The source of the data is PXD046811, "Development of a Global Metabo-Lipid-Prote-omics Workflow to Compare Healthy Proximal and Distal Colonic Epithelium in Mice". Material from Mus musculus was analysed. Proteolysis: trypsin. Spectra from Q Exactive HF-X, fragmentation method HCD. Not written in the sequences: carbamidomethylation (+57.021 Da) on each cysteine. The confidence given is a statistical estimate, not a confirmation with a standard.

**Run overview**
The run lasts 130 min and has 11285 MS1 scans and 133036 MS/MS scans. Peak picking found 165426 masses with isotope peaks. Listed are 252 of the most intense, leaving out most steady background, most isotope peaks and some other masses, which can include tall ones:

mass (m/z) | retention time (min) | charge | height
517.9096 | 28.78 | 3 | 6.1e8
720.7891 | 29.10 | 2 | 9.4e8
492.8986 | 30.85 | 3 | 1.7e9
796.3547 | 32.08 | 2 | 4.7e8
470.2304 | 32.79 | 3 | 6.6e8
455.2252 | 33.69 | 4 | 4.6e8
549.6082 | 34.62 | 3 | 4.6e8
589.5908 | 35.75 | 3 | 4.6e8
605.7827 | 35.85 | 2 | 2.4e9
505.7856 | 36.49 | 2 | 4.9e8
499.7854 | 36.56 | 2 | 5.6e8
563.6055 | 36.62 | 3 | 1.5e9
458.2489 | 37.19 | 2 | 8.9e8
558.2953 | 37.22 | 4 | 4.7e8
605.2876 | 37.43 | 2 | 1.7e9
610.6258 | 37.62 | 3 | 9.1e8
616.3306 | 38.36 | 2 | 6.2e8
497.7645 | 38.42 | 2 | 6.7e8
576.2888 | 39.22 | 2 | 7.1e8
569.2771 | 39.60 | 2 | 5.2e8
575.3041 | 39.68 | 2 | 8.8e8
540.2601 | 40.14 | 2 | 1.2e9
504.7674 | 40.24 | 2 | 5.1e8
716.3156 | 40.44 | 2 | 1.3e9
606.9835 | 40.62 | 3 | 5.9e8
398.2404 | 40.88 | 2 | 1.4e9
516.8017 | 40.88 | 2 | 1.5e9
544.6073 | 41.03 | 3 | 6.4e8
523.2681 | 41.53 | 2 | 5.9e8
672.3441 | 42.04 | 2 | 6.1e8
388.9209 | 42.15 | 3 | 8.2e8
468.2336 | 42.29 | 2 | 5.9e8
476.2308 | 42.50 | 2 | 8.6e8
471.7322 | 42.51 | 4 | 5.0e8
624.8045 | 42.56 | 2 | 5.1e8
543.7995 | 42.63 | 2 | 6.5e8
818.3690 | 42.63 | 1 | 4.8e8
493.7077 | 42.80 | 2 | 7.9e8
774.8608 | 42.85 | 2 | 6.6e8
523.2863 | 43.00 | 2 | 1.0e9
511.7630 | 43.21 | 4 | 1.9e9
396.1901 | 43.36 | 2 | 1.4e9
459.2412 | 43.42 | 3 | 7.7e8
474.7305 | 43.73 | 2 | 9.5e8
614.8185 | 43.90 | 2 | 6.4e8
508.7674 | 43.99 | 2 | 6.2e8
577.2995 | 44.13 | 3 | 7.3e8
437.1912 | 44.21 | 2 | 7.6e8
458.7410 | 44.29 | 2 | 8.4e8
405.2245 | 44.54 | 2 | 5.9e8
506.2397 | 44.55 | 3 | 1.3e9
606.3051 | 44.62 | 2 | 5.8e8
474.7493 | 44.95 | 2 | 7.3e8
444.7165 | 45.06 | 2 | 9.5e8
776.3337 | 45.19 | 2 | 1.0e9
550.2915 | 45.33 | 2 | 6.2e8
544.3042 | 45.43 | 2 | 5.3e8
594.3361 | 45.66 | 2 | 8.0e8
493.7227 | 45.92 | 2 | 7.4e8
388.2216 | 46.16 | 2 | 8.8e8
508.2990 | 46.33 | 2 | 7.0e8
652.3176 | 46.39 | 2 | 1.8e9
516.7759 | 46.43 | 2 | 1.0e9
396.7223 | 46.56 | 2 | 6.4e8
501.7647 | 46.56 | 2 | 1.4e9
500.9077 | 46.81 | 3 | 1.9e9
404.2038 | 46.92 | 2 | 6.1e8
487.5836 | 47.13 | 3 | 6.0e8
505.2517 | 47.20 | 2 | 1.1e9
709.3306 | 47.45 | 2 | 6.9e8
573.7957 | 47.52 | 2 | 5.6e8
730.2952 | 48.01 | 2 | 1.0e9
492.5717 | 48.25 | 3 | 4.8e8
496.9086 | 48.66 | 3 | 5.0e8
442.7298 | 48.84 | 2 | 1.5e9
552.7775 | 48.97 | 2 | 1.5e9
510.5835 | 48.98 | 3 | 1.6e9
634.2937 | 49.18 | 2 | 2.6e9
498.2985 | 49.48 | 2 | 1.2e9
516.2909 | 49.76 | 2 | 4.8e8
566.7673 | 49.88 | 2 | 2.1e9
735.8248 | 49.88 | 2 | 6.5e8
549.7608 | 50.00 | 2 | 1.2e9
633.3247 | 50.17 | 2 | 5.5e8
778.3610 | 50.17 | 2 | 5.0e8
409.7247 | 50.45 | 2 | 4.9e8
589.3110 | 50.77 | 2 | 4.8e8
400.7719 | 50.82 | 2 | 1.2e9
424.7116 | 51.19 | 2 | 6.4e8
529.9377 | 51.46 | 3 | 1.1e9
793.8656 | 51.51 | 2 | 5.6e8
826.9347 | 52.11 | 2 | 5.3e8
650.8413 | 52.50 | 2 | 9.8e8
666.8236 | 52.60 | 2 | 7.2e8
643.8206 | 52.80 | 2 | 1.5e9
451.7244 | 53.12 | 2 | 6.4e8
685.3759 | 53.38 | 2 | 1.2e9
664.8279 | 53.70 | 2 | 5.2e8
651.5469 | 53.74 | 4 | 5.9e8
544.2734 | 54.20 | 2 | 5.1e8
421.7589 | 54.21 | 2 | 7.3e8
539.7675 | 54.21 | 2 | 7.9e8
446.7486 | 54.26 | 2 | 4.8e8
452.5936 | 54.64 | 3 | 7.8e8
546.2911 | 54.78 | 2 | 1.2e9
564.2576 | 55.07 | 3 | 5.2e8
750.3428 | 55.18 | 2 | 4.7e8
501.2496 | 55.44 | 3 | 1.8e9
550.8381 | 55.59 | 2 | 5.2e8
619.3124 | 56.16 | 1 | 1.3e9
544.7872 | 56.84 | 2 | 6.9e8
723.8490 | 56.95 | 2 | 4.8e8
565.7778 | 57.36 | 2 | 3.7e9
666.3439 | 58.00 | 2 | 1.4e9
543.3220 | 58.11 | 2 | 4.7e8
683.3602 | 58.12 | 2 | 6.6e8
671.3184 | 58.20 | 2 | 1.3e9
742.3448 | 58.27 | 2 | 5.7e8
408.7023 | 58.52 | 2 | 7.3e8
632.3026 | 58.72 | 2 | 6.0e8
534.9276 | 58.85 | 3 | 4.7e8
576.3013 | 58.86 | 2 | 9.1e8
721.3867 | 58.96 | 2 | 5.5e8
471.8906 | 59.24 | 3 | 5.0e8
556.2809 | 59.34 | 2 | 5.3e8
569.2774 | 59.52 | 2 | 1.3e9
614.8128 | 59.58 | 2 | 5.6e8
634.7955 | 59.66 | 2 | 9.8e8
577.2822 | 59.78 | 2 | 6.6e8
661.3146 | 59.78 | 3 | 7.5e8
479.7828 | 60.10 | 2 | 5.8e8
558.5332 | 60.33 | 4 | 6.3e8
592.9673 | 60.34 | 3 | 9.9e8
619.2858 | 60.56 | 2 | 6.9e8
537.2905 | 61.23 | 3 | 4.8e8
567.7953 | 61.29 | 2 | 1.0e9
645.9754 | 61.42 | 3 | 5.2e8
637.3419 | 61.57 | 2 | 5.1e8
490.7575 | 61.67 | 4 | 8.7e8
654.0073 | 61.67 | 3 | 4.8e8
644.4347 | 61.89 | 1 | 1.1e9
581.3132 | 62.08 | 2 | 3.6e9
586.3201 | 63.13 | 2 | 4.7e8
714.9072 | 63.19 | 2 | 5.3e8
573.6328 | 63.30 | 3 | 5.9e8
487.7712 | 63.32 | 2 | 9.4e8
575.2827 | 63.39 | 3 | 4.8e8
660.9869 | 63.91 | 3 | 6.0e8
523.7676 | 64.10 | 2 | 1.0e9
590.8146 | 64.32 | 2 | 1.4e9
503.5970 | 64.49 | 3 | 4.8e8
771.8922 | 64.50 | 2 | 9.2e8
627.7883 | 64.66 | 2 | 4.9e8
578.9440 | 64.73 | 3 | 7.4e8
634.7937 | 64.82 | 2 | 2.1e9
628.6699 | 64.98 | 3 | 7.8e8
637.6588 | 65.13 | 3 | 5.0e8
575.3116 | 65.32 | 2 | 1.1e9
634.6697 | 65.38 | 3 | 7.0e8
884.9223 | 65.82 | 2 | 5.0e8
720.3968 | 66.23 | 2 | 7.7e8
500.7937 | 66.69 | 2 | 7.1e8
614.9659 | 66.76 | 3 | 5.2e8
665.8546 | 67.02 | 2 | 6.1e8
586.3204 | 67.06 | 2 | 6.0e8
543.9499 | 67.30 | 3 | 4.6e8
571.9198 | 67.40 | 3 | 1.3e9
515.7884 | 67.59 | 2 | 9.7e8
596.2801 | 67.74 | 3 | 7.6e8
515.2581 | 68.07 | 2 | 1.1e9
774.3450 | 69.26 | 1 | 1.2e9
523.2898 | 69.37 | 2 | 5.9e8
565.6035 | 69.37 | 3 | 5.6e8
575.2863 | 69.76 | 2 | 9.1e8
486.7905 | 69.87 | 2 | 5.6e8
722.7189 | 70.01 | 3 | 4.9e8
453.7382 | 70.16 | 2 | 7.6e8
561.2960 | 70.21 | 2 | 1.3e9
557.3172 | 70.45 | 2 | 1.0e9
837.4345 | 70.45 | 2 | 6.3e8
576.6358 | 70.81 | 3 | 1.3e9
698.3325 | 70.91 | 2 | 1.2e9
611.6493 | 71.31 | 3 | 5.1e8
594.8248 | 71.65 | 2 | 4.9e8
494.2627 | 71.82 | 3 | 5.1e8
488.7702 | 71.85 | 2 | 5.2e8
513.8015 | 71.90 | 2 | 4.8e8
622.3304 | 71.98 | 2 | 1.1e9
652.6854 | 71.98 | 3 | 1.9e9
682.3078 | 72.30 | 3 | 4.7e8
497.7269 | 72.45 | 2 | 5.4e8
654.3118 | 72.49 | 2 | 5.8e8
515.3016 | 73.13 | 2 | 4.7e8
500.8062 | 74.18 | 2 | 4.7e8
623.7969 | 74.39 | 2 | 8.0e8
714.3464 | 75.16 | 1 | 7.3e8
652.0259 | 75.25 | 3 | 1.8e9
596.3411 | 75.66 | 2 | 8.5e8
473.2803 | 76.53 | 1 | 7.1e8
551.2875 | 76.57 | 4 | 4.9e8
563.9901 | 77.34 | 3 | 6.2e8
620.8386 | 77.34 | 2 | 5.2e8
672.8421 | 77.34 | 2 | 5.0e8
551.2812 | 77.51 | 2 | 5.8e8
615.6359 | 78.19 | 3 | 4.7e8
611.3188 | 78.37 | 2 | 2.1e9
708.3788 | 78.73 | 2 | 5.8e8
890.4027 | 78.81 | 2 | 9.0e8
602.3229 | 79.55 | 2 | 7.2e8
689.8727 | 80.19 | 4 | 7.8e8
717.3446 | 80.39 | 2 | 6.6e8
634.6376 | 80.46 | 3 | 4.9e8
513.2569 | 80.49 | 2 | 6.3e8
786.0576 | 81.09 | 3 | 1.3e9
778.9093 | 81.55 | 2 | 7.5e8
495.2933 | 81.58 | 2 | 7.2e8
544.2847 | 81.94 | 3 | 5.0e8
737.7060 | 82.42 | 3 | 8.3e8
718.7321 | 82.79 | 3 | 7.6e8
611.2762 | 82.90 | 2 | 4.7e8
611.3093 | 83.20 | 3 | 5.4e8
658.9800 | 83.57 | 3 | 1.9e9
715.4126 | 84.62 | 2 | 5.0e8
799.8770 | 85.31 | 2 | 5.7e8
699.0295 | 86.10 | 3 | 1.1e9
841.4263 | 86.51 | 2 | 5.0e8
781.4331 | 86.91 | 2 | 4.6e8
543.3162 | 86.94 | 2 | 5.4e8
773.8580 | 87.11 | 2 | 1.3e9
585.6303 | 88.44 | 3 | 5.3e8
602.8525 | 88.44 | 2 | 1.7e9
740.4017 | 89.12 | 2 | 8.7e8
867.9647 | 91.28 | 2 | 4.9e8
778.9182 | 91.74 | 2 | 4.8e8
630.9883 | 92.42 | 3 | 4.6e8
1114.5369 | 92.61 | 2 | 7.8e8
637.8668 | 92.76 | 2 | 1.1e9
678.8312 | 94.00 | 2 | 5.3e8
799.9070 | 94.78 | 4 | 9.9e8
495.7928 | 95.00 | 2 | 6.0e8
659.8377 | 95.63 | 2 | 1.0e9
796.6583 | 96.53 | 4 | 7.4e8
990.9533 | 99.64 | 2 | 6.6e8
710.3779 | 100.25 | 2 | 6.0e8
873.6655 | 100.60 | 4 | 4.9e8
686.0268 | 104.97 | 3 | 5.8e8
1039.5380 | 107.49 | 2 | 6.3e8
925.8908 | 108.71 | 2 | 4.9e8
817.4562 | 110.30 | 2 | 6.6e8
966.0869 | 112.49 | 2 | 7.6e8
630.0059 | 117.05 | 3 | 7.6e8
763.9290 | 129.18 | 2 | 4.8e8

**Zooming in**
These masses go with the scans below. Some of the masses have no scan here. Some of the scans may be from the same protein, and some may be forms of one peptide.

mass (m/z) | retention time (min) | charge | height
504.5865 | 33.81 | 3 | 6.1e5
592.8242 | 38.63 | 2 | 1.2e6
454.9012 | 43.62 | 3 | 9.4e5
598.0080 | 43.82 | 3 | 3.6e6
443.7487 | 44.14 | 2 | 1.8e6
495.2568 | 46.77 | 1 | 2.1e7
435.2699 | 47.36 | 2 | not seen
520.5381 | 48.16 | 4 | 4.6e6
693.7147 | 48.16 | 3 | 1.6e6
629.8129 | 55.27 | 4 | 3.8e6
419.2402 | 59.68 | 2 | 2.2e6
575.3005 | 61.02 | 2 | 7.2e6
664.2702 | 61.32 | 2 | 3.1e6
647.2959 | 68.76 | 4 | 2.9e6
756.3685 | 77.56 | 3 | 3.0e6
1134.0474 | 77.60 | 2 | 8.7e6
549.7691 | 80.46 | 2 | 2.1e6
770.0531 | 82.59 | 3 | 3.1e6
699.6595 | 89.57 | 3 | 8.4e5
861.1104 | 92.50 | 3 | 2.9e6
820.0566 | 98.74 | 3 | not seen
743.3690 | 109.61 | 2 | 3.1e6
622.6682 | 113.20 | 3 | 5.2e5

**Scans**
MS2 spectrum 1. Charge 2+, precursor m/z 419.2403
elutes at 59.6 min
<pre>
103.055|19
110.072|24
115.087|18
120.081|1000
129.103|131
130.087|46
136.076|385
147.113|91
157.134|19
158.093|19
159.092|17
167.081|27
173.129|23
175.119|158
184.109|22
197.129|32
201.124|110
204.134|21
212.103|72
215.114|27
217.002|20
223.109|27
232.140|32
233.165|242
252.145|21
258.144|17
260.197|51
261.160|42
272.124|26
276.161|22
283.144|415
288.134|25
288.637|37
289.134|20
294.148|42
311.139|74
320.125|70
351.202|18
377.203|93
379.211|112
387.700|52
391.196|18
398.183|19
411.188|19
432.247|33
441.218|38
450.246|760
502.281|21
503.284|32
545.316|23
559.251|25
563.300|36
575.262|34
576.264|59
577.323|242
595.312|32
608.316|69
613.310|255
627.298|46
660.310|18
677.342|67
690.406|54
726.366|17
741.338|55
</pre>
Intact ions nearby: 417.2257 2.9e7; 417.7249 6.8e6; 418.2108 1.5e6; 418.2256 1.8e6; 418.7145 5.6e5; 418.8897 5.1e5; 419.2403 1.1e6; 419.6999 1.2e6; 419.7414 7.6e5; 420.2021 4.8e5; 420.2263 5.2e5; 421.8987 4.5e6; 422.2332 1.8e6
Fragment matches:
m/z 147.113: y1 +K
m/z 276.161: y2 +E
m/z 377.203: y3 +T
m/z 577.323: y5 +SI
m/z 690.406: y6 +L
m/z 261.160: b2 +FL
m/z 129.103: y1-H2O
m/z 130.087: y1-NH3
m/z 258.144: y2-H2O
m/z 233.165: a2
m/z 120.081: imm(F)
Candidate: FLSITEK, probability 99%
Source protein: 1-phosphatidylinositol 4,5-bisphosphate phosphodiesterase (Plcb4, Q91UZ1)

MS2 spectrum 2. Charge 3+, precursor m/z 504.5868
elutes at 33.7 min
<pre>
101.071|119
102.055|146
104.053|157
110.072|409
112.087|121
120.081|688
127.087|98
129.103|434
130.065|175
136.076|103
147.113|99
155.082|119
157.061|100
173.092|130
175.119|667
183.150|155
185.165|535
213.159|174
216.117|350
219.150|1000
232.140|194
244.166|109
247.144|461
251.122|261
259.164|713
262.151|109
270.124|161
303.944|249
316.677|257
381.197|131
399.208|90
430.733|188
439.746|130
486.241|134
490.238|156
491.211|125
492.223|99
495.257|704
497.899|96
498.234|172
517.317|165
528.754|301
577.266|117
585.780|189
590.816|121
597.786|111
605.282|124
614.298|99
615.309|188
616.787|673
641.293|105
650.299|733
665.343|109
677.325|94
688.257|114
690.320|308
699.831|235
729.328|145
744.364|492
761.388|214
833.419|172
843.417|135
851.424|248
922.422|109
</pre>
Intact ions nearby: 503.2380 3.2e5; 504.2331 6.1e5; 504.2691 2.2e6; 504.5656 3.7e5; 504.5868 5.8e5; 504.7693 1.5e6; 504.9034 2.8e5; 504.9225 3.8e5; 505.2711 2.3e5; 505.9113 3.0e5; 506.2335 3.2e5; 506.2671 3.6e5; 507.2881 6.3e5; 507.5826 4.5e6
Fragment matches:
m/z 175.119: y1 +R
m/z 232.140: y2 +G
m/z 577.266: y5 +EES
m/z 528.754: y9²⁺
m/z 585.780: y10²⁺ +N
m/z 650.299: y11²⁺ +E
m/z 699.831: y12²⁺ +V
m/z 213.159: b2 +LV
m/z 641.293: y11-H2O²⁺
m/z 185.165: a2
m/z 102.055: imm(E)
m/z 112.087: imm(R-NH3)
Candidate: LVENPERPEESGR, probability 99%
Source protein: AN1-type zinc finger protein 3 (Zfand3, Q497H0)

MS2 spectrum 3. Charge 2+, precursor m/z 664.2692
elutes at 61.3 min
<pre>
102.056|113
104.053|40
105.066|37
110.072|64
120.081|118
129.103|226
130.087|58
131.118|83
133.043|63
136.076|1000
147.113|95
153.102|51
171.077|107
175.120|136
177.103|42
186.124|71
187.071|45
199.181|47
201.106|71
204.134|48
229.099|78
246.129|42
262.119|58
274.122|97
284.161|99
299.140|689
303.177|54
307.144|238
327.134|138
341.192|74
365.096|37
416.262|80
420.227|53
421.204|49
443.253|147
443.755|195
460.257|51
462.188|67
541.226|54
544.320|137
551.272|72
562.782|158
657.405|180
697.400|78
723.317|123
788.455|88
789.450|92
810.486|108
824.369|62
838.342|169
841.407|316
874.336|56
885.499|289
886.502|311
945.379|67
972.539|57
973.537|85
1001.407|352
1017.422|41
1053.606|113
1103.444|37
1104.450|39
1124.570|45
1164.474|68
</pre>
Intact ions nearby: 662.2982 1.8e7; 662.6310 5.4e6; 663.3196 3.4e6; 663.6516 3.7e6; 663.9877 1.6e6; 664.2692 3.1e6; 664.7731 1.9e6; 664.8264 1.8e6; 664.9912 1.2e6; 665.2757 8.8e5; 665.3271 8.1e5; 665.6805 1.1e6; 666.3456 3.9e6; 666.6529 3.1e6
Fragment matches:
m/z 147.113: y1 +K
m/z 307.144: y2 +C
m/z 420.227: y3 +I
m/z 551.272: y4 +M
m/z 723.317: y6 +GD
m/z 838.342: y7 +D
m/z 1001.407: y8 +Y
m/z 1164.474: y9 +Y
m/z 327.134: b2 +YY
m/z 129.103: y1-H2O
m/z 130.087: y1-NH3
m/z 299.140: a2
m/z 104.053: imm(M)
m/z 133.043: imm(C(cam))
m/z 136.076: imm(Y)
Candidate: YYYDGDMICK, probability 99%
Source protein: GA-binding protein alpha chain (Gabpa, Q00422)
Probable second peptide in the scan: GKEDEGEEAASPMLQIQR, 3+, precursor 663.32. Ions: y1 175.120, b2 186.124, y2 303.177, y3 416.262, y4 544.320, y5 657.405, y7 885.499, b9 945.379, b11 1103.444

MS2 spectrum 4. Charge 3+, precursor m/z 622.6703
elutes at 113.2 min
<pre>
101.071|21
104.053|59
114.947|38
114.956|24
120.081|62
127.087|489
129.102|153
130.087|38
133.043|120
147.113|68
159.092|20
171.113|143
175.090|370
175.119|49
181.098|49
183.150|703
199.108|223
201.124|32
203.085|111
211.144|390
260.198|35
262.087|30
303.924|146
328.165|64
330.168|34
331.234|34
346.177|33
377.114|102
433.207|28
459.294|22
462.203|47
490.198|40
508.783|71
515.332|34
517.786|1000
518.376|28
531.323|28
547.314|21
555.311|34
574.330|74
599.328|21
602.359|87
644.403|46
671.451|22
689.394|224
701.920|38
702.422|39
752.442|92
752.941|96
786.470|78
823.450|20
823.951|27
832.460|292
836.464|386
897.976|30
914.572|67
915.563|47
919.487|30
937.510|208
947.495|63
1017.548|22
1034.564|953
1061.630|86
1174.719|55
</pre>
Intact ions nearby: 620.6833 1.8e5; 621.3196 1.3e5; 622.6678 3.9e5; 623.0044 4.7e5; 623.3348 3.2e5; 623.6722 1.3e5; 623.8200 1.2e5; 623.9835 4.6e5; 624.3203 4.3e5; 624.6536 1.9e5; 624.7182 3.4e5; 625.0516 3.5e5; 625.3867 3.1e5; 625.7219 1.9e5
Fragment matches:
m/z 147.113: y1 +K
m/z 260.198: y2 +I
m/z 331.234: y3 +A
m/z 459.294: y4 +Q
m/z 671.451: y6 +VI
m/z 786.470: y7 +D
m/z 914.572: y8 +K
m/z 1061.630: y9 +F
m/z 531.323: y9²⁺
m/z 1174.719: y10 +L
m/z 644.403: y11²⁺ +I
m/z 701.920: y12²⁺ +D
m/z 752.442: y13²⁺ +T
m/z 832.460: y14²⁺ +C
m/z 555.311: y14³⁺
m/z 897.976: y15²⁺ +M
m/z 203.085: b2 +AM
m/z 129.102: y1-H2O
m/z 130.087: y1-NH3
m/z 823.450: y14-H2O²⁺
m/z 823.951: y14-NH3²⁺
m/z 175.090: a2
m/z 330.168: int. TDI
m/z 377.114: int. CTD
m/z 490.198: int. CTDI
m/z 101.071: imm(Q)
m/z 104.053: imm(M)
m/z 120.081: imm(F)
m/z 133.043: imm(C(cam))
m/z 702.422: y12²⁺ 13C
m/z 752.941: y13²⁺ 13C
Candidate: AMCTDILFKDVIQAIK, probability 99%
Source protein: 1-phosphatidylinositol 4,5-bisphosphate phosphodiesterase (Plcb4, Q91UZ1)

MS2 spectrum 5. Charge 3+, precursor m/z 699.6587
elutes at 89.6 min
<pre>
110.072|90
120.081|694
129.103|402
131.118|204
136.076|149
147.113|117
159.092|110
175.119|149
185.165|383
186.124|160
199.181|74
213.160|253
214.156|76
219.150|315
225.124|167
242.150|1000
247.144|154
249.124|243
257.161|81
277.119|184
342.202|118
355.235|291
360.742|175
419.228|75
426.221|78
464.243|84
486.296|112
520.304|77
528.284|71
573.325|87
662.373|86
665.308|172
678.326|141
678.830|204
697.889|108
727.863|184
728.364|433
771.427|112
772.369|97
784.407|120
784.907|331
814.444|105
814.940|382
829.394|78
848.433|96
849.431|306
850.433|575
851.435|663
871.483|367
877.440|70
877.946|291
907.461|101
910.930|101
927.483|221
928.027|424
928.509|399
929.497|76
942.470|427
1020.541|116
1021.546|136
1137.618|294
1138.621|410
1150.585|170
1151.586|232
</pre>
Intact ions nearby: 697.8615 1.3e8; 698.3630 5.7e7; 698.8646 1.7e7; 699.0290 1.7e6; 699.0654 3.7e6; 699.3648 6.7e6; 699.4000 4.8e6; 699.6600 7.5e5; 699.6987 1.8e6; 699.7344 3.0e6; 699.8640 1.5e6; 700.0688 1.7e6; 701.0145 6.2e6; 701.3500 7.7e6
Fragment matches:
m/z 175.119: y1 +R
m/z 665.308: y5
m/z 772.369: y13²⁺
m/z 829.394: y14²⁺ +N
m/z 910.930: y15²⁺ +Y
m/z 277.119: b2 +FE
m/z 249.124: a2
m/z 120.081: imm(F)
m/z 136.076: imm(Y)
Candidate: FEYNGSCGYLLKPDFMR, probability 90%
Source protein: 1-phosphatidylinositol 4,5-bisphosphate phosphodiesterase (Plcb4, Q91UZ1)
Probable second peptide in the scan: IQILSFAGKPLPQESPIEK, 3+, precursor 699.07. Ions: y1 147.113, b2 242.150, b3 355.235, y4 486.296, y5 573.325, y8 927.483, y10 1137.618

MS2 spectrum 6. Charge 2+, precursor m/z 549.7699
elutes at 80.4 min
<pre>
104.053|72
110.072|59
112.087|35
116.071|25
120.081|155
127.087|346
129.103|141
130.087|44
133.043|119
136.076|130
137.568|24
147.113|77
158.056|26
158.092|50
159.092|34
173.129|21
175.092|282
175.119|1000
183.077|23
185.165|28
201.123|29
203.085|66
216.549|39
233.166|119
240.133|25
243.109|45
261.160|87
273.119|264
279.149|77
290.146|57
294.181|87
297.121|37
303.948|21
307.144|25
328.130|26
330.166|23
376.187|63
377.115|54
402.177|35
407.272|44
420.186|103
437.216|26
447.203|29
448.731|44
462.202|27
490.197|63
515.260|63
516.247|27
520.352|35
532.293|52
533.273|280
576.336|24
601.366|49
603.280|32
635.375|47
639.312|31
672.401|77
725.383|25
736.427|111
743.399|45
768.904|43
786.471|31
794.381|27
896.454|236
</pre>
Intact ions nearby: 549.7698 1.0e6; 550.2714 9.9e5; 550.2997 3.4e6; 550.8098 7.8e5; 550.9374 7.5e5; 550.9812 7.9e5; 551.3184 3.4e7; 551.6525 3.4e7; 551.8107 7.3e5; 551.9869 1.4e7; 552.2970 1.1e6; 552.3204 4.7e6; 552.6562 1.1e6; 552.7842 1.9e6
Relative to scan 4, the neutral mass is about 767.46 Da lighter. The peaks in common include that scan's b2 and y1. Moved by the same mass, divided by the ion's charge: that scan's y14²⁺ to 448.731 (y7²⁺ here).
Fragment matches:
m/z 147.113: y1 +K
m/z 294.181: y2 +F
m/z 520.352: y4 +IL
m/z 635.375: y5 +D
m/z 736.427: y6 +T
m/z 896.454: y7 +C
m/z 448.731: y7²⁺
m/z 203.085: b2 +AM
m/z 129.103: y1-H2O
m/z 130.087: y1-NH3
m/z 175.092: a2
m/z 330.166: int. TDI
m/z 377.115: int. CTD
m/z 490.197: int. CTDI
m/z 104.053: imm(M)
m/z 120.081: imm(F)
m/z 133.043: imm(C(cam))
Candidate: AMCTDILFK, probability 99%
Source protein: 1-phosphatidylinositol 4,5-bisphosphate phosphodiesterase (Plcb4, Q91UZ1)

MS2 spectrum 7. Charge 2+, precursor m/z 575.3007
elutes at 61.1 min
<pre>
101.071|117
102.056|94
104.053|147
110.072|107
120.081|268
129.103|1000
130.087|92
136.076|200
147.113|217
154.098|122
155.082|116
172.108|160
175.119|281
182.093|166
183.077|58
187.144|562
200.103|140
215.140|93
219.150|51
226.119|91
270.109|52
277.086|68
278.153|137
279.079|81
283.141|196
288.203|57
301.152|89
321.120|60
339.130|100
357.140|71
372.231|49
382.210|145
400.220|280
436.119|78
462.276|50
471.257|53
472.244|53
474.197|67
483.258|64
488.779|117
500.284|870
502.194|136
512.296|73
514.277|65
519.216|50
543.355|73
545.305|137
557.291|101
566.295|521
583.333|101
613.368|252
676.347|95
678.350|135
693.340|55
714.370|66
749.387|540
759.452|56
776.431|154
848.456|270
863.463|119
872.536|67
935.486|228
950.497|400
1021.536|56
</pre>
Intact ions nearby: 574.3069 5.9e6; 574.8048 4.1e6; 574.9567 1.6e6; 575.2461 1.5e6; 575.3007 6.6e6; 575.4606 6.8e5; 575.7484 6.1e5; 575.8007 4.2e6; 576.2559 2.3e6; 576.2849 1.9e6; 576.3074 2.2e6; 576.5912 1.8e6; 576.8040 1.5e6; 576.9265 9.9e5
Fragment matches:
m/z 175.119: y1 +R
m/z 500.284: y4 +PLD
m/z 613.368: y5 +I
m/z 776.431: y6 +Y
m/z 863.463: y7 +S
m/z 950.497: y8 +S
m/z 1021.536: y9 +A
m/z 200.103: b2 +QA
m/z 483.258: y4-NH3
m/z 182.093: b2-H2O
m/z 183.077: b2-NH3
m/z 270.109: b3-NH3
m/z 357.140: b4-NH3
m/z 519.216: b5-H2O
m/z 101.071: a1
m/z 172.108: a2
m/z 566.295: p-H2O²⁺
m/z 136.076: imm(Y)
Candidate: QASSYIPLDR, probability 99%
Source protein: Large ribosomal subunit protein mL62 (Mrpl58, Q8R035)

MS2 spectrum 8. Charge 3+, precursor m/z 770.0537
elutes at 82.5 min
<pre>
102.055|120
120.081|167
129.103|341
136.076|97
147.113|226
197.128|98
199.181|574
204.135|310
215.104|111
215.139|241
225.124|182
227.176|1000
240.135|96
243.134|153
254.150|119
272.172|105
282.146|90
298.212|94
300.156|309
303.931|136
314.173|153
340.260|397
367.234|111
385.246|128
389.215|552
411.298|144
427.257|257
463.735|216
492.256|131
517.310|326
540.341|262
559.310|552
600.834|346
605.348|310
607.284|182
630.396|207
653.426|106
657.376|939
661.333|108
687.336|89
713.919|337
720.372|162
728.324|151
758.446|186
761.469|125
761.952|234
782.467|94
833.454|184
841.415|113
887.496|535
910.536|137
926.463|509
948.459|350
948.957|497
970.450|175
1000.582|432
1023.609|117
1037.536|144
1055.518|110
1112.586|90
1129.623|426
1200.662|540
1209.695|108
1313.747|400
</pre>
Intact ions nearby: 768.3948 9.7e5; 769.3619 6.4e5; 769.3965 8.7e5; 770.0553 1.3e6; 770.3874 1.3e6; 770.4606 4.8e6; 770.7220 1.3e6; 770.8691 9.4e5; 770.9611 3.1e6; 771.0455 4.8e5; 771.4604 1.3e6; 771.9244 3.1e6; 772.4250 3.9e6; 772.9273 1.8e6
Fragment matches:
m/z 147.113: y1 +K
m/z 687.336: y5
m/z 926.463: y8 +PAA
m/z 463.735: y8²⁺
m/z 948.459: y17²⁺
m/z 243.134: b2 +EL
m/z 300.156: b3 +G
m/z 129.103: y1-H2O
m/z 225.124: b2-H2O
m/z 282.146: b3-H2O
m/z 102.055: a1
m/z 215.139: a2
m/z 120.081: imm(F)
m/z 136.076: imm(Y)
m/z 948.957: y17²⁺ 13C
Candidate: ELGLPSGKNDEIEPAAFTYEK, probability 90%
Source protein: 1-phosphatidylinositol 4,5-bisphosphate phosphodiesterase (Plcb4, Q91UZ1)
Probable second peptide in the scan: ILLAELEQLKGQGK, 2+, precursor 770.46. Ions: y2 204.135, b2 227.176, b3 340.260, y4 389.215, b4 411.298, y5 517.310, b5 540.341, y6 630.396, b6 653.426, b7 782.467, y8 887.496, y9 1000.582, b9 1023.609, y10 1129.623, y11 1200.662, y12 1313.747

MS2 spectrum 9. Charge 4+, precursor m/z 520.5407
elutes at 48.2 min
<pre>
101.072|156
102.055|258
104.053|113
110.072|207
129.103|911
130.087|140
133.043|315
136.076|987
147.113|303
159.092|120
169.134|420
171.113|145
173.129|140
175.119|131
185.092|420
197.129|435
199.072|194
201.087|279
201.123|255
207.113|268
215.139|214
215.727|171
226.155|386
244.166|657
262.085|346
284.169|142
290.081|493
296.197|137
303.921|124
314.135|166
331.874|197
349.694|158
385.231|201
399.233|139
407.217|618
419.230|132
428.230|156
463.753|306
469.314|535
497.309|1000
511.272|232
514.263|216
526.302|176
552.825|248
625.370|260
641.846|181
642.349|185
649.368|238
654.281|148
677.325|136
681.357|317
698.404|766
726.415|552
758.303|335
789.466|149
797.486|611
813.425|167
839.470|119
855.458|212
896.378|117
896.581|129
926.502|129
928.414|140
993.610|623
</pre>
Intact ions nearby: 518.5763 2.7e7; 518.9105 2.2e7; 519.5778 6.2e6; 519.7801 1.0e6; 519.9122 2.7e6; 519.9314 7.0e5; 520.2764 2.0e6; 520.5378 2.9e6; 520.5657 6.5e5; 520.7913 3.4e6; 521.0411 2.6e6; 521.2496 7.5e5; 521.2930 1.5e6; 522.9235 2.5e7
Fragment matches:
m/z 147.113: y1 +K
m/z 244.166: y2 +P
m/z 469.314: y4 +PK
m/z 797.486: y7 +VTQ
m/z 993.610: y9 +PV
m/z 497.309: y9²⁺
m/z 331.874: y9³⁺
m/z 641.846: y11²⁺ +CE
m/z 428.230: y11³⁺
m/z 349.694: b6²⁺
m/z 399.233: b7²⁺ +V
m/z 129.103: y1-H2O
m/z 130.087: y1-NH3
m/z 226.155: y2-H2O
m/z 552.825: y10-H2O²⁺
m/z 681.357: b6-NH3
m/z 296.197: int. PVV
m/z 101.072: imm(Q)
m/z 102.055: imm(E)
m/z 133.043: imm(C(cam))
m/z 642.349: y11²⁺ 13C
Candidate: VKELNNVCEPVVTQPKPK, probability 90%
Source protein: Heat shock protein 105 kDa (Hsph1, Q61699)

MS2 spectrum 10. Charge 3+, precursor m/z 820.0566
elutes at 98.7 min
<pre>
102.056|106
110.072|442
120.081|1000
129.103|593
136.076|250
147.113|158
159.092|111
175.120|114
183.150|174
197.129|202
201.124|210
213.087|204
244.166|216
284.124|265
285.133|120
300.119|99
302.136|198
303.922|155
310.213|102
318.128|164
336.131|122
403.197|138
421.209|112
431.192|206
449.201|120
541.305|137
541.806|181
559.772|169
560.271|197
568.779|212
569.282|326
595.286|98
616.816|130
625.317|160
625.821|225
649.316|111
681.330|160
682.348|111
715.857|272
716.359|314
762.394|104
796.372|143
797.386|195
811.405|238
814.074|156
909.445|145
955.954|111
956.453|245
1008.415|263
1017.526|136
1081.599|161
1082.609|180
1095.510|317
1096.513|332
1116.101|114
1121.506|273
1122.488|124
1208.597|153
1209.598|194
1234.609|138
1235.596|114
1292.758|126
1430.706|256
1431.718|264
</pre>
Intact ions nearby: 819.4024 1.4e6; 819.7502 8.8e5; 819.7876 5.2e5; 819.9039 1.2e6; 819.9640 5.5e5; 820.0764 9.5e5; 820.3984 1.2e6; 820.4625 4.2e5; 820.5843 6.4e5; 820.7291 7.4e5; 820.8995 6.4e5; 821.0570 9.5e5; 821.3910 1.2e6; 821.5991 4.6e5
Fragment matches:
m/z 147.113: y1 +K
m/z 1008.415: y8
m/z 1121.506: y9 +L
m/z 1234.609: y10 +I
m/z 1430.706: y12 +PV
m/z 715.857: y12²⁺
m/z 797.386: y13²⁺ +Y
m/z 955.954: y16²⁺ +TSE
m/z 302.136: b3 +ETA
m/z 449.201: b4 +F
m/z 649.316: b6 +VT
m/z 129.103: y1-H2O
m/z 213.087: b2-H2O
m/z 284.124: b3-H2O
m/z 431.192: b4-H2O
m/z 102.056: a1
m/z 421.209: a4
m/z 300.119: int. TSE-H2O
m/z 310.213: int. PVI
m/z 318.128: int. TSE
m/z 110.072: imm(H)
m/z 120.081: imm(F)
m/z 136.076: imm(Y)
m/z 716.359: y12²⁺ 13C
m/z 956.453: y16²⁺ 13C
m/z 1431.718: y12 13C
Candidate: ETAFVTSEYPVILSFENHCSK, probability 99%
Source protein: 1-phosphatidylinositol 4,5-bisphosphate phosphodiesterase (Plcb4, Q91UZ1)
Probable second peptide in the scan: ESHATLVFHNLLGEIDQQYSR, 3+, precursor 819.74. Ions: y1 175.120, y5 681.330, y7 909.445, y9 1095.510, y10 1208.597

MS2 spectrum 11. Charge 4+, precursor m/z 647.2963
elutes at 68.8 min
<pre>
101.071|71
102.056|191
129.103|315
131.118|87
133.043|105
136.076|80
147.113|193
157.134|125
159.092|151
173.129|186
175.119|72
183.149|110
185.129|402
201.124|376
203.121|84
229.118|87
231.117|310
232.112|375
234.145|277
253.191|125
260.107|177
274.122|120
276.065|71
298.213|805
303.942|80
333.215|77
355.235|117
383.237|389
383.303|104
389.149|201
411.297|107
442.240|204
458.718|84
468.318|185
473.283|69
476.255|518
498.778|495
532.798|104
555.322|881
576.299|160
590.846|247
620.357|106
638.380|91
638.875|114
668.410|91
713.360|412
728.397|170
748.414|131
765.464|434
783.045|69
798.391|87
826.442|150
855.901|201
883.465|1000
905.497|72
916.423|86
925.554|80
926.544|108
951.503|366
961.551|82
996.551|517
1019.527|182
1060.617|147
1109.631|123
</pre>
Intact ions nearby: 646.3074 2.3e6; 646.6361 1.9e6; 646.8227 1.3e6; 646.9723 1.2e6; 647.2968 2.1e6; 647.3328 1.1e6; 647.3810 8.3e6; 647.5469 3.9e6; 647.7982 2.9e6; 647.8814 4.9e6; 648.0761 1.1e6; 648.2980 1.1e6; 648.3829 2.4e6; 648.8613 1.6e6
Fragment matches:
m/z 147.113: y1 +K
m/z 442.240: y4 +THG
m/z 555.322: y5 +I
m/z 668.410: y6 +I
m/z 765.464: y7 +P
m/z 383.237: y7²⁺
m/z 260.107: b2 +CV
m/z 389.149: b3 +E
m/z 129.103: y1-H2O
m/z 133.043: a1
m/z 232.112: a2
m/z 101.071: imm(Q)
m/z 102.056: imm(E)
m/z 159.092: imm(W)
Candidate: CVELDCWDGKGEDQEPIITHGK, probability 90%
Source protein: 1-phosphatidylinositol 4,5-bisphosphate phosphodiesterase (Plcb4, Q91UZ1)
Probable second peptide in the scan: LAILGIHNEVSK, 2+, precursor 647.38. Ions: b2 185.129, y2 234.145, b3 298.213, y3 333.215, b4 411.297, b5 468.318, y5 576.299, y6 713.360, y7 826.442, y8 883.465, b9 961.551, y9 996.551, b10 1060.617, y10 1109.631

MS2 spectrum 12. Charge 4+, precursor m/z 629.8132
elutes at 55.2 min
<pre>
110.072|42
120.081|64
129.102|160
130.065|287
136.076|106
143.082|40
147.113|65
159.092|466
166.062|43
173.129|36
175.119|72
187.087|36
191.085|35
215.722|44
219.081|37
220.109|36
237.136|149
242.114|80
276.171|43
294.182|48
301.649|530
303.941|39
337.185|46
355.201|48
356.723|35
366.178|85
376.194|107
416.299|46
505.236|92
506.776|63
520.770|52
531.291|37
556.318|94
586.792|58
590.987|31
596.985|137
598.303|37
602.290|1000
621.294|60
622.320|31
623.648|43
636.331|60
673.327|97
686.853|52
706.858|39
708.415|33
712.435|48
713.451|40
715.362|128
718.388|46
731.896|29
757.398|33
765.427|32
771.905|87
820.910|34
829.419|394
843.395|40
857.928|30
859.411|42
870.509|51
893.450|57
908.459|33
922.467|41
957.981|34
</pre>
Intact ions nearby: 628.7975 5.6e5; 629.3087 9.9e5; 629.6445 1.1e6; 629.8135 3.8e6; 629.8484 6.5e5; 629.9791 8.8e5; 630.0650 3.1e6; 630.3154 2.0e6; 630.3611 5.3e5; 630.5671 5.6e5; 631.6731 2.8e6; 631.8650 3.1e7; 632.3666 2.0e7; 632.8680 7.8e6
Fragment matches:
m/z 175.119: y1 +R
m/z 376.194: y3 +SN
m/z 505.236: y4 +E
m/z 602.290: y5 +P
m/z 301.649: y5²⁺
m/z 673.327: y6 +A
m/z 859.411: y7 +W
m/z 237.136: b2 +VH
m/z 366.178: b3 +E
m/z 586.792: b10²⁺
m/z 636.331: b11²⁺ +V
m/z 686.853: b12²⁺ +T
m/z 715.362: b13²⁺ +G
m/z 771.905: b14²⁺ +I
m/z 829.419: b15²⁺ +D
m/z 922.467: b16²⁺ +W
m/z 957.981: b17²⁺ +A
m/z 718.388: b6-H2O
m/z 706.858: b13-NH3²⁺
m/z 820.910: b15-NH3²⁺
m/z 110.072: imm(H)
m/z 159.092: imm(W)
Candidate: VHELKEHNGQVTGIDWAPESNR, probability 99%
Source protein: Actin-related protein 2/3 complex subunit 1B (Arpc1b, Q9WV32)

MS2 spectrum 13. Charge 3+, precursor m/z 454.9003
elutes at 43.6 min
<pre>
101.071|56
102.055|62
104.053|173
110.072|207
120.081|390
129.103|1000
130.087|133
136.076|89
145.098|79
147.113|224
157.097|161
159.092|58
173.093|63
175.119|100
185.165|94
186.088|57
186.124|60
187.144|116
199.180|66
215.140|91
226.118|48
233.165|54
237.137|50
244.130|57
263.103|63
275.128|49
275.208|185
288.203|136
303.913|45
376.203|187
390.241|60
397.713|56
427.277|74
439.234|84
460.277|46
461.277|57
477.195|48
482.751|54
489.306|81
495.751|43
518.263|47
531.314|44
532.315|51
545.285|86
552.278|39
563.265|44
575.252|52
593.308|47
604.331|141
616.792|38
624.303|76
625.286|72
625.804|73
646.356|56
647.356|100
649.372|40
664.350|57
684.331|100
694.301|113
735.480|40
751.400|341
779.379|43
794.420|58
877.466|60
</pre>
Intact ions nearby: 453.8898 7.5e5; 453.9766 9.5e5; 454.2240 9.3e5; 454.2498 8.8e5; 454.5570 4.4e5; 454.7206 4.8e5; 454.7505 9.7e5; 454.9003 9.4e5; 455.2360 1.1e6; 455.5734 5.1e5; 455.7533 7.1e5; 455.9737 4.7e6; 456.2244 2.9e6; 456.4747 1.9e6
Fragment matches:
m/z 147.113: y1 +K
m/z 275.208: y2 +K
m/z 649.372: y5 +TCL
m/z 877.466: y7 +PM
m/z 439.234: y7²⁺
m/z 482.751: y8²⁺ +S
m/z 186.088: b2 +AN
m/z 129.103: y1-H2O
m/z 130.087: y1-NH3
m/z 104.053: imm(M)
Candidate: ANNVSPMTCLKK, probability 99%
Source protein: 1-phosphatidylinositol 4,5-bisphosphate phosphodiesterase (Plcb4, Q91UZ1)
Probable second peptide in the scan: GVFDVDKK, 2+, precursor 454.25. Ions: b2 157.097, y4 489.306, b5 518.263, y5 604.331, y6 751.400

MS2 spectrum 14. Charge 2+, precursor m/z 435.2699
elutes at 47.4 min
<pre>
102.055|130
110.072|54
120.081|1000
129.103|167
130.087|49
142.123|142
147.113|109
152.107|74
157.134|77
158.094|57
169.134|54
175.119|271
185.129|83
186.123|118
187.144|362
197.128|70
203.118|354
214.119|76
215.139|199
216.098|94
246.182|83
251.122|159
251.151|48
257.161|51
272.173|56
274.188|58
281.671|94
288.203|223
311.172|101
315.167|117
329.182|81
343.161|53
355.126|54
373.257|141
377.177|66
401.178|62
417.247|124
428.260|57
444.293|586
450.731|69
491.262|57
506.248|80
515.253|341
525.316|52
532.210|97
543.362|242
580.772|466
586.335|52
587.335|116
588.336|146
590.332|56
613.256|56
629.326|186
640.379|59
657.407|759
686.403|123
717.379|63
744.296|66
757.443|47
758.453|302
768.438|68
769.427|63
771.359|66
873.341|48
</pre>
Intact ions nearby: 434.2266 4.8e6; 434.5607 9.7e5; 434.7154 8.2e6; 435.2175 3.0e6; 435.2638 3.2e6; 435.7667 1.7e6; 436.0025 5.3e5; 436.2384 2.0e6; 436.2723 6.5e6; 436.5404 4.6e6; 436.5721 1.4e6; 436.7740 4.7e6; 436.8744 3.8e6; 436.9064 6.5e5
Fragment matches:
m/z 175.119: y1 +R
m/z 274.188: y2 +V
m/z 158.094: y1-NH3
m/z 257.161: y2-NH3
Candidate: KNKQPVR, probability 45%; alternatively ALSRGLPR, probability 10%
Different peptides fit this precursor.
Source protein: Rho GTPase-activating protein 28 (Arhgap28, Q8BN58), if the peptide is right
Probable second peptide in the scan: FKASGVEGADVVK, 3+, precursor 436.24. Ions: y1 147.113, y2 246.182, b5 491.262, y6 588.336, b6 590.332, y7 717.379

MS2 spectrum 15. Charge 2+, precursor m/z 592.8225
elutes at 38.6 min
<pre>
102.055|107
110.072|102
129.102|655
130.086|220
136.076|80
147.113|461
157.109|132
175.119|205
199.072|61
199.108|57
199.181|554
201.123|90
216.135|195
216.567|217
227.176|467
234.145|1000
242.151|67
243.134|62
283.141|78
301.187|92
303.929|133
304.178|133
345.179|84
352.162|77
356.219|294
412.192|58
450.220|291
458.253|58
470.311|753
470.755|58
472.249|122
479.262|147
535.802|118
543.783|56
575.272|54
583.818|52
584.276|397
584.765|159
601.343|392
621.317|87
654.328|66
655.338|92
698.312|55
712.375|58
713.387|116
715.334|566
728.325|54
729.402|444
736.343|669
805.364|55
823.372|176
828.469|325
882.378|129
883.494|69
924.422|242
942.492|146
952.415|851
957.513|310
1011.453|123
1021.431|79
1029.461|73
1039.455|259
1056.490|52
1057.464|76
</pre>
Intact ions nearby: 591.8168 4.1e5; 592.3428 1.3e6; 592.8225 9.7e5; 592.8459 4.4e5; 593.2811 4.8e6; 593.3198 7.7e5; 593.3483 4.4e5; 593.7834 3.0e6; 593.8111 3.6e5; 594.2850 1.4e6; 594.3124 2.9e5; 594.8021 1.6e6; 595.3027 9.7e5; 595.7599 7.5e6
Fragment matches:
m/z 175.119: y1 +R
m/z 470.311: y4 +PVV
m/z 713.387: y6 +QD
m/z 472.249: b4
m/z 715.334: b6 +QD
m/z 157.109: y1-H2O
m/z 698.312: b6-NH3
m/z 583.818: p-H2O²⁺
Candidate: RSLDQDPVVR, probability 90%
Source protein: Heat shock protein 105 kDa (Hsph1, Q61699)
Probable second peptide in the scan: LLEVQGSRPGK, 2+, precursor 592.34. Ions: y1 147.113, b2 227.176, y3 301.187, b3 356.219, y6 601.343, y7 729.402, y8 828.469, b8 883.494, y9 957.513

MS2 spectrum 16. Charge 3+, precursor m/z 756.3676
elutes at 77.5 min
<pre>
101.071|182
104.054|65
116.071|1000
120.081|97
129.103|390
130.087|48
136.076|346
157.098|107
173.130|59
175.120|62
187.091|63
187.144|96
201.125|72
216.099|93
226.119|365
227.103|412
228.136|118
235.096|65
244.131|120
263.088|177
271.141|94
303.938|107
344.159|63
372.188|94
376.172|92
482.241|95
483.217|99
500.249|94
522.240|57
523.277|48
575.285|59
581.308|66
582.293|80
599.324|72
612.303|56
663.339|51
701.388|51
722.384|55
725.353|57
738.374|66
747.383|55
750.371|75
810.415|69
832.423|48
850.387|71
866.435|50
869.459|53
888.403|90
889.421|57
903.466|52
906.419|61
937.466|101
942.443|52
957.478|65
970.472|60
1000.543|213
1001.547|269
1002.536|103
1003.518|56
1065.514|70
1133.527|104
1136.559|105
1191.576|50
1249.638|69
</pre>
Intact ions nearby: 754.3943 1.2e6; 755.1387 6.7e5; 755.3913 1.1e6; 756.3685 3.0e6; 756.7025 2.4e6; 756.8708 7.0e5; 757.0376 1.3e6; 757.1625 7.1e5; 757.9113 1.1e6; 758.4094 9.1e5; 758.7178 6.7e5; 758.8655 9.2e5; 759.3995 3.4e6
Fragment matches:
m/z 116.071: y1 +P
m/z 244.131: y2 +Q
m/z 157.098: b2 +GV
m/z 271.141: b3 +N
m/z 372.188: b4 +T
m/z 500.249: b6 +GA
m/z 599.324: b7 +V
m/z 226.119: y2-H2O
m/z 227.103: y2-NH3
m/z 612.303: y6-H2O
m/z 482.241: b6-H2O
m/z 483.217: b6-NH3
m/z 581.308: b7-H2O
m/z 582.293: b7-NH3
m/z 725.353: b9-H2O
m/z 129.103: a2
m/z 750.371: p-H2O³⁺
m/z 173.130: int. TV-CO
m/z 201.125: int. TV
m/z 216.099: int. NT
m/z 228.136: int. VQ
m/z 344.159: int. NTGA
m/z 101.071: imm(Q)
m/z 136.076: imm(Y)
Candidate: GVNTGAVGSYIYDKDPEGTVQP, probability 90%
Source protein: Cysteine-rich protein 2 (Crip2, Q9DCT8)

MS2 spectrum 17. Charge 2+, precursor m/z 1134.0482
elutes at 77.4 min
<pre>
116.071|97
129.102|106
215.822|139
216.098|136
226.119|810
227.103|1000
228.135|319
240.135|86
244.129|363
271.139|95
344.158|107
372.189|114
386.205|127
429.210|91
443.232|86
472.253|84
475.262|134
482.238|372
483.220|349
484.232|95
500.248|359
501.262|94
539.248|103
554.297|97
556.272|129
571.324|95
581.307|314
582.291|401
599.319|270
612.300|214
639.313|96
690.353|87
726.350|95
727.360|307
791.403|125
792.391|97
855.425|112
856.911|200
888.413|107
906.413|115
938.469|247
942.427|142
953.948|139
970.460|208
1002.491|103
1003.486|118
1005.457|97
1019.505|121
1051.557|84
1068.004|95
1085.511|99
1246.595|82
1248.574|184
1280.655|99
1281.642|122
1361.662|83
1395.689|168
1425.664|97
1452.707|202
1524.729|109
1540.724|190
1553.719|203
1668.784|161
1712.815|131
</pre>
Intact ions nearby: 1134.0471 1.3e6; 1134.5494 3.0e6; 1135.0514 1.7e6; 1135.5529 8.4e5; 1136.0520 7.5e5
Same neutral mass as scan 16, in a different charge state and at about the same time. The peaks in common include scan 16's b3, b4, b6, b7, y1 and y2.
Fragment matches:
m/z 116.071: y1 +P
m/z 244.129: y2 +Q
m/z 501.262: y5 +GTV
m/z 727.360: y7 +PE
m/z 1085.511: y10 +DKD
m/z 1248.574: y11 +Y
m/z 1361.662: y12 +I
m/z 1524.729: y13 +Y
m/z 1668.784: y15 +GS
m/z 271.139: b3 +GVN
m/z 372.189: b4 +T
m/z 429.210: b5 +G
m/z 500.248: b6 +A
m/z 599.319: b7 +V
m/z 1019.505: b11
m/z 1540.724: b15
m/z 226.119: y2-H2O
m/z 227.103: y2-NH3
m/z 484.232: y5-NH3
m/z 612.300: y6-H2O
m/z 482.238: b6-H2O
m/z 483.220: b6-NH3
m/z 581.307: b7-H2O
m/z 582.291: b7-NH3
m/z 639.313: b8-NH3
m/z 726.350: b9-NH3
m/z 888.413: b10-H2O
m/z 1002.491: b11-NH3
m/z 953.948: b19-H2O²⁺
m/z 1003.486: b20-H2O²⁺
m/z 1068.004: b21-NH3²⁺
m/z 129.102: a2
m/z 472.253: a6
m/z 571.324: a7
m/z 216.098: int. NT
m/z 228.135: int. VQ
m/z 344.158: int. NTGA
m/z 386.205: int. GTVQ
Candidate: GVNTGAVGSYIYDKDPEGTVQP, probability 99%
Source protein: Cysteine-rich protein 2 (Crip2, Q9DCT8)

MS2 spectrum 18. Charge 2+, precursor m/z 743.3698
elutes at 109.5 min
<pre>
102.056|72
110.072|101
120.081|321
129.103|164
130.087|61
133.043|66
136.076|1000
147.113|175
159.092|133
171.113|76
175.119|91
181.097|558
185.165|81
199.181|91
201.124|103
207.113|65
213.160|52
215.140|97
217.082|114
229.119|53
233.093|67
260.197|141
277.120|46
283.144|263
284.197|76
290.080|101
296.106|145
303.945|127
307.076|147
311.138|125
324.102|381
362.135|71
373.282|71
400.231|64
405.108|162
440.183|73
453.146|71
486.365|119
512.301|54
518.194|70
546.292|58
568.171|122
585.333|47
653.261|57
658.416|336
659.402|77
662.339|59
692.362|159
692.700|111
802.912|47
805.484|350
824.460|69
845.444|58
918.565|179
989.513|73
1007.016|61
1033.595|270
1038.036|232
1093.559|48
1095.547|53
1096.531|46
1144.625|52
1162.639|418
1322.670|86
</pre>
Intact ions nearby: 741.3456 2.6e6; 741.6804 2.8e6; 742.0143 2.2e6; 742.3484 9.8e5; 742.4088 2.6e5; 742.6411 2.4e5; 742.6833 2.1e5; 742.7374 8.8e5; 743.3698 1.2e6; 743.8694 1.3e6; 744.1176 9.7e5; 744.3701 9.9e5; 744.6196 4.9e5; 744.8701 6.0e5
Fragment matches:
m/z 147.113: y1 +K
m/z 260.197: y2 +L
m/z 373.282: y3 +L
m/z 486.365: y4 +L
m/z 658.416: y6 +GD
m/z 805.484: y7 +F
m/z 918.565: y8 +L
m/z 1033.595: y9 +D
m/z 1162.639: y10 +E
m/z 1322.670: y11 +C
m/z 324.102: b2 +YC
m/z 453.146: b3 +E
m/z 568.171: b4 +D
m/z 129.103: y1-H2O
m/z 130.087: y1-NH3
m/z 1144.625: y10-H2O
m/z 296.106: a2
m/z 201.124: int. DL-CO
m/z 229.119: int. DL
m/z 290.080: int. CE
m/z 405.108: int. CED
m/z 518.194: int. CEDL
m/z 102.056: imm(E)
m/z 120.081: imm(F)
m/z 133.043: imm(C(cam))
m/z 136.076: imm(Y)
Candidate: YCEDLFGDLLLK, probability 99%
Source protein: 1-phosphatidylinositol 4,5-bisphosphate phosphodiesterase (Plcb4, Q91UZ1)
Probable second peptide in the scan: YFEITDEPPYIHFLNTFTSKEPQR, 4+, precursor 743.87. Ions: y1 175.119, b2 311.138, y3 400.231, b3 440.183, y7 845.444, y9 1093.559

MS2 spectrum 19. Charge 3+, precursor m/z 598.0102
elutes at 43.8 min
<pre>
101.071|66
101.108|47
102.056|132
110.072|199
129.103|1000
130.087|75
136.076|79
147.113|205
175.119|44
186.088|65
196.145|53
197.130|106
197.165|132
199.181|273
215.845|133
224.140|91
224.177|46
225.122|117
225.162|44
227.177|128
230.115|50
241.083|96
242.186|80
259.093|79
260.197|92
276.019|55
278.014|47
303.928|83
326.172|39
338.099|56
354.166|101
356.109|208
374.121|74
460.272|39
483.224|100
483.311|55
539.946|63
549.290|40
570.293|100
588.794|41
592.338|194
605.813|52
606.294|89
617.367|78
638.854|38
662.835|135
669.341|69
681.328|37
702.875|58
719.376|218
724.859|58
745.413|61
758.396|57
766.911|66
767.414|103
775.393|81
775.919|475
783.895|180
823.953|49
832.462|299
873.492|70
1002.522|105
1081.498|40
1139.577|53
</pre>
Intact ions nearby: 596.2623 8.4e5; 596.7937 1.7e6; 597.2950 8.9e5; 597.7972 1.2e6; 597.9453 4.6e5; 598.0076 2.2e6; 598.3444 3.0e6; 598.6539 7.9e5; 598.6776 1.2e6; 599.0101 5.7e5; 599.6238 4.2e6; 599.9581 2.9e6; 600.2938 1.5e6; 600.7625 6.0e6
Fragment matches:
m/z 147.113: y1 +K
m/z 260.197: y2 +L
m/z 617.367: y5 +TQQ
m/z 745.413: y6 +Q
m/z 1002.522: y8 +EQ
m/z 1139.577: y9 +H
m/z 570.293: y9²⁺
m/z 605.813: y10²⁺ +A
m/z 662.835: y11²⁺ +N
m/z 719.376: y12²⁺ +I
m/z 775.919: y13²⁺ +L
m/z 832.462: y14²⁺ +L
m/z 242.186: b2 +KL
m/z 460.272: b8²⁺
m/z 638.854: b11²⁺ +QQT
m/z 766.911: b13²⁺ +QQ
m/z 129.103: y1-H2O
m/z 130.087: y1-NH3
m/z 767.414: y13-NH3²⁺
m/z 823.953: y14-NH3²⁺
m/z 224.177: b2-H2O
m/z 225.162: b2-NH3
m/z 758.396: b13-NH3²⁺
m/z 101.108: a1
m/z 592.338: p-NH3³⁺
m/z 186.088: int. NA
m/z 199.181: int. LL-CO
m/z 227.177: int. LL
m/z 230.115: int. QT
m/z 101.071: imm(Q)
m/z 102.056: imm(E)
m/z 110.072: imm(H)
Candidate: KLLINAHEQQTQQLK, probability 99%
Source protein: 1-phosphatidylinositol 4,5-bisphosphate phosphodiesterase (Plcb4, Q91UZ1)

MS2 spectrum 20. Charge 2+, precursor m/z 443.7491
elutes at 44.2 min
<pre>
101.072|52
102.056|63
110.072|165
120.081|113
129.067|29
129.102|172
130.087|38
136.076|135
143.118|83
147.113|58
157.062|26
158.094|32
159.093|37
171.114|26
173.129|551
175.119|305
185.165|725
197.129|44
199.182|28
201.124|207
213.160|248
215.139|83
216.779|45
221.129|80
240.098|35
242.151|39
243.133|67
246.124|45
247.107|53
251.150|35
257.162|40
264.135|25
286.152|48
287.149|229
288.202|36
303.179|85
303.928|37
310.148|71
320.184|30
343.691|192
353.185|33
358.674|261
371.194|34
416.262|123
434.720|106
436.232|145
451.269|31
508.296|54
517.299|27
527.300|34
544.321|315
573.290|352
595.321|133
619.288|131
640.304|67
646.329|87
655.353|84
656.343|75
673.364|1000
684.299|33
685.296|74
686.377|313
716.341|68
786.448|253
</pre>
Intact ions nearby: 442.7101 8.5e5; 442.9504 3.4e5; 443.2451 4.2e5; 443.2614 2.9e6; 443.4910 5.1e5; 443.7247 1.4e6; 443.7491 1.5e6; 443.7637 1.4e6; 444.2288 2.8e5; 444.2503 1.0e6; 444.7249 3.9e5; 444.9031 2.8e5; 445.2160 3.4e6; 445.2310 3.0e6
Fragment matches:
m/z 175.119: y1 +R
m/z 436.232: y3 +NF
m/z 573.290: y4 +H
m/z 287.149: y4²⁺
m/z 686.377: y5 +I
m/z 343.691: y5²⁺
m/z 201.124: b2 +SI
m/z 451.269: b4 +IH
m/z 158.094: y1-NH3
m/z 173.129: a2
m/z 110.072: imm(H)
m/z 120.081: imm(F)
Candidate: SIIHNFR, probability 85%
Source protein: 1-phosphatidylinositol 4,5-bisphosphate phosphodiesterase (Plcb4, Q91UZ1)

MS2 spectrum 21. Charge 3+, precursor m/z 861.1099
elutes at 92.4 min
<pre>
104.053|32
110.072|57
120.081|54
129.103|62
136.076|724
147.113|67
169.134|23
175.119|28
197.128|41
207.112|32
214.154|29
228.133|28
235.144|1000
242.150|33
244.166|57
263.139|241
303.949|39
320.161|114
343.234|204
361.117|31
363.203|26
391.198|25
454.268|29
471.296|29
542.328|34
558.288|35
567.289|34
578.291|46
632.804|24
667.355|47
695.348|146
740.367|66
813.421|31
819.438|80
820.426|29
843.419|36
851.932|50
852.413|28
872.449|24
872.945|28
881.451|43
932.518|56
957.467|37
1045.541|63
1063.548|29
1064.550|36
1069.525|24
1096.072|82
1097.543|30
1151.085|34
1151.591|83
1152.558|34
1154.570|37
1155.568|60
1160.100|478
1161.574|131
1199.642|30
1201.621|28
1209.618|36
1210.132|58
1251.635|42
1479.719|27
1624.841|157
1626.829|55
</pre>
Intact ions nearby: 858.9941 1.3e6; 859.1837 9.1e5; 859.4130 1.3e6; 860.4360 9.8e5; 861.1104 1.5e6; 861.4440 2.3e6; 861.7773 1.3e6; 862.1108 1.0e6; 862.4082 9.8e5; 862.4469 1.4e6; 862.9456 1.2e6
Fragment matches:
m/z 147.113: y1 +K
m/z 343.234: y3 +PV
m/z 471.296: y4 +Q
m/z 542.328: y5 +A
m/z 819.438: y7 +NY
m/z 932.518: y8 +I
m/z 1063.548: y9 +M
m/z 1251.635: y11 +ST
m/z 1624.841: y14 +PYL
m/z 881.451: y15²⁺ +H
m/z 1045.541: y18²⁺ +TNI
m/z 1096.072: y19²⁺ +T
m/z 1160.100: y21²⁺ +GA
m/z 1209.618: y22²⁺ +V
m/z 263.139: b2 +YV
m/z 320.161: b3 +G
m/z 391.198: b4 +A
m/z 820.426: b8
m/z 957.467: b9 +H
m/z 129.103: y1-H2O
m/z 454.268: y4-NH3
m/z 872.449: y15-H2O²⁺
m/z 1151.085: y21-H2O²⁺
m/z 1151.591: y21-NH3²⁺
m/z 872.945: b16-H2O²⁺
m/z 235.144: a2
m/z 363.203: a4
m/z 169.134: int. PV-CO
m/z 197.128: int. PV
m/z 228.133: int. NI
m/z 104.053: imm(M)
m/z 110.072: imm(H)
m/z 136.076: imm(Y)
m/z 1064.550: y9 13C
Candidate: YVGATTNIHPYLSTMINYAQPVK, probability 99%
Source protein: 1-phosphatidylinositol 4,5-bisphosphate phosphodiesterase (Plcb4, Q91UZ1)

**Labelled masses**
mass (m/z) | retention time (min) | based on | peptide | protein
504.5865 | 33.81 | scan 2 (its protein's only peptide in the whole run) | LVENPERPEESGR | Zfand3 (rests on one peptide)
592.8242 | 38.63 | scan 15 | RSLDQDPVVR | Hsph1
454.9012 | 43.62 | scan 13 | ANNVSPMTCLKK | Plcb4
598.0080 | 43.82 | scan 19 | KLLINAHEQQTQQLK | Plcb4
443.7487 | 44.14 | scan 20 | SIIHNFR | Plcb4
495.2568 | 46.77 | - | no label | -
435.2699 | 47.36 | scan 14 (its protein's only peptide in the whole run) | KNKQPVR (only a guess) | Arhgap28, if the peptide is right (rests on one peptide)
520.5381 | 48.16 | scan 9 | VKELNNVCEPVVTQPKPK | Hsph1
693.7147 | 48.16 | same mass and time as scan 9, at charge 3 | VKELNNVCEPVVTQPKPK | Hsph1
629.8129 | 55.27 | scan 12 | VHELKEHNGQVTGIDWAPESNR | Arpc1b
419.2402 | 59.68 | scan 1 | FLSITEK | Plcb4
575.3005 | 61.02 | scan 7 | QASSYIPLDR | Mrpl58
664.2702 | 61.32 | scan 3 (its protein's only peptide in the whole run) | YYYDGDMICK | Gabpa (rests on one peptide)
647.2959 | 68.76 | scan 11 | CVELDCWDGKGEDQEPIITHGK | Plcb4
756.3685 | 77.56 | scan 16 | GVNTGAVGSYIYDKDPEGTVQP | Crip2
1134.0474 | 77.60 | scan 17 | GVNTGAVGSYIYDKDPEGTVQP | Crip2
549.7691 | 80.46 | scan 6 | AMCTDILFK | Plcb4
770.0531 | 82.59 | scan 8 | ELGLPSGKNDEIEPAAFTYEK | Plcb4
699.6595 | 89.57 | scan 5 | FEYNGSCGYLLKPDFMR | Plcb4
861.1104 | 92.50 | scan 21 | YVGATTNIHPYLSTMINYAQPVK | Plcb4
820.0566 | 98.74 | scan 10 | ETAFVTSEYPVILSFENHCSK | Plcb4
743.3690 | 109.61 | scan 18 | YCEDLFGDLLLK | Plcb4
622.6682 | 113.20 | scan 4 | AMCTDILFKDVIQAIK | Plcb4

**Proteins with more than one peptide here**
- Scans 1, 4, 5, 6, 8, 10, 11, 13, 18, 19, 20 and 21: 12 peptides of 1-phosphatidylinositol 4,5-bisphosphate phosphodiesterase (Plcb4, Q91UZ1). These scans cover residues 131-149, 188-208, 356-414, 423-434, 554-576, 665-681, 841-847 and 1052-1066 of its 1175 residues.
- Scans 9 and 15: 2 peptides of Heat shock protein 105 kDa (Hsph1, Q61699). These scans cover residues 773-782 and 790-807 of its 858 residues.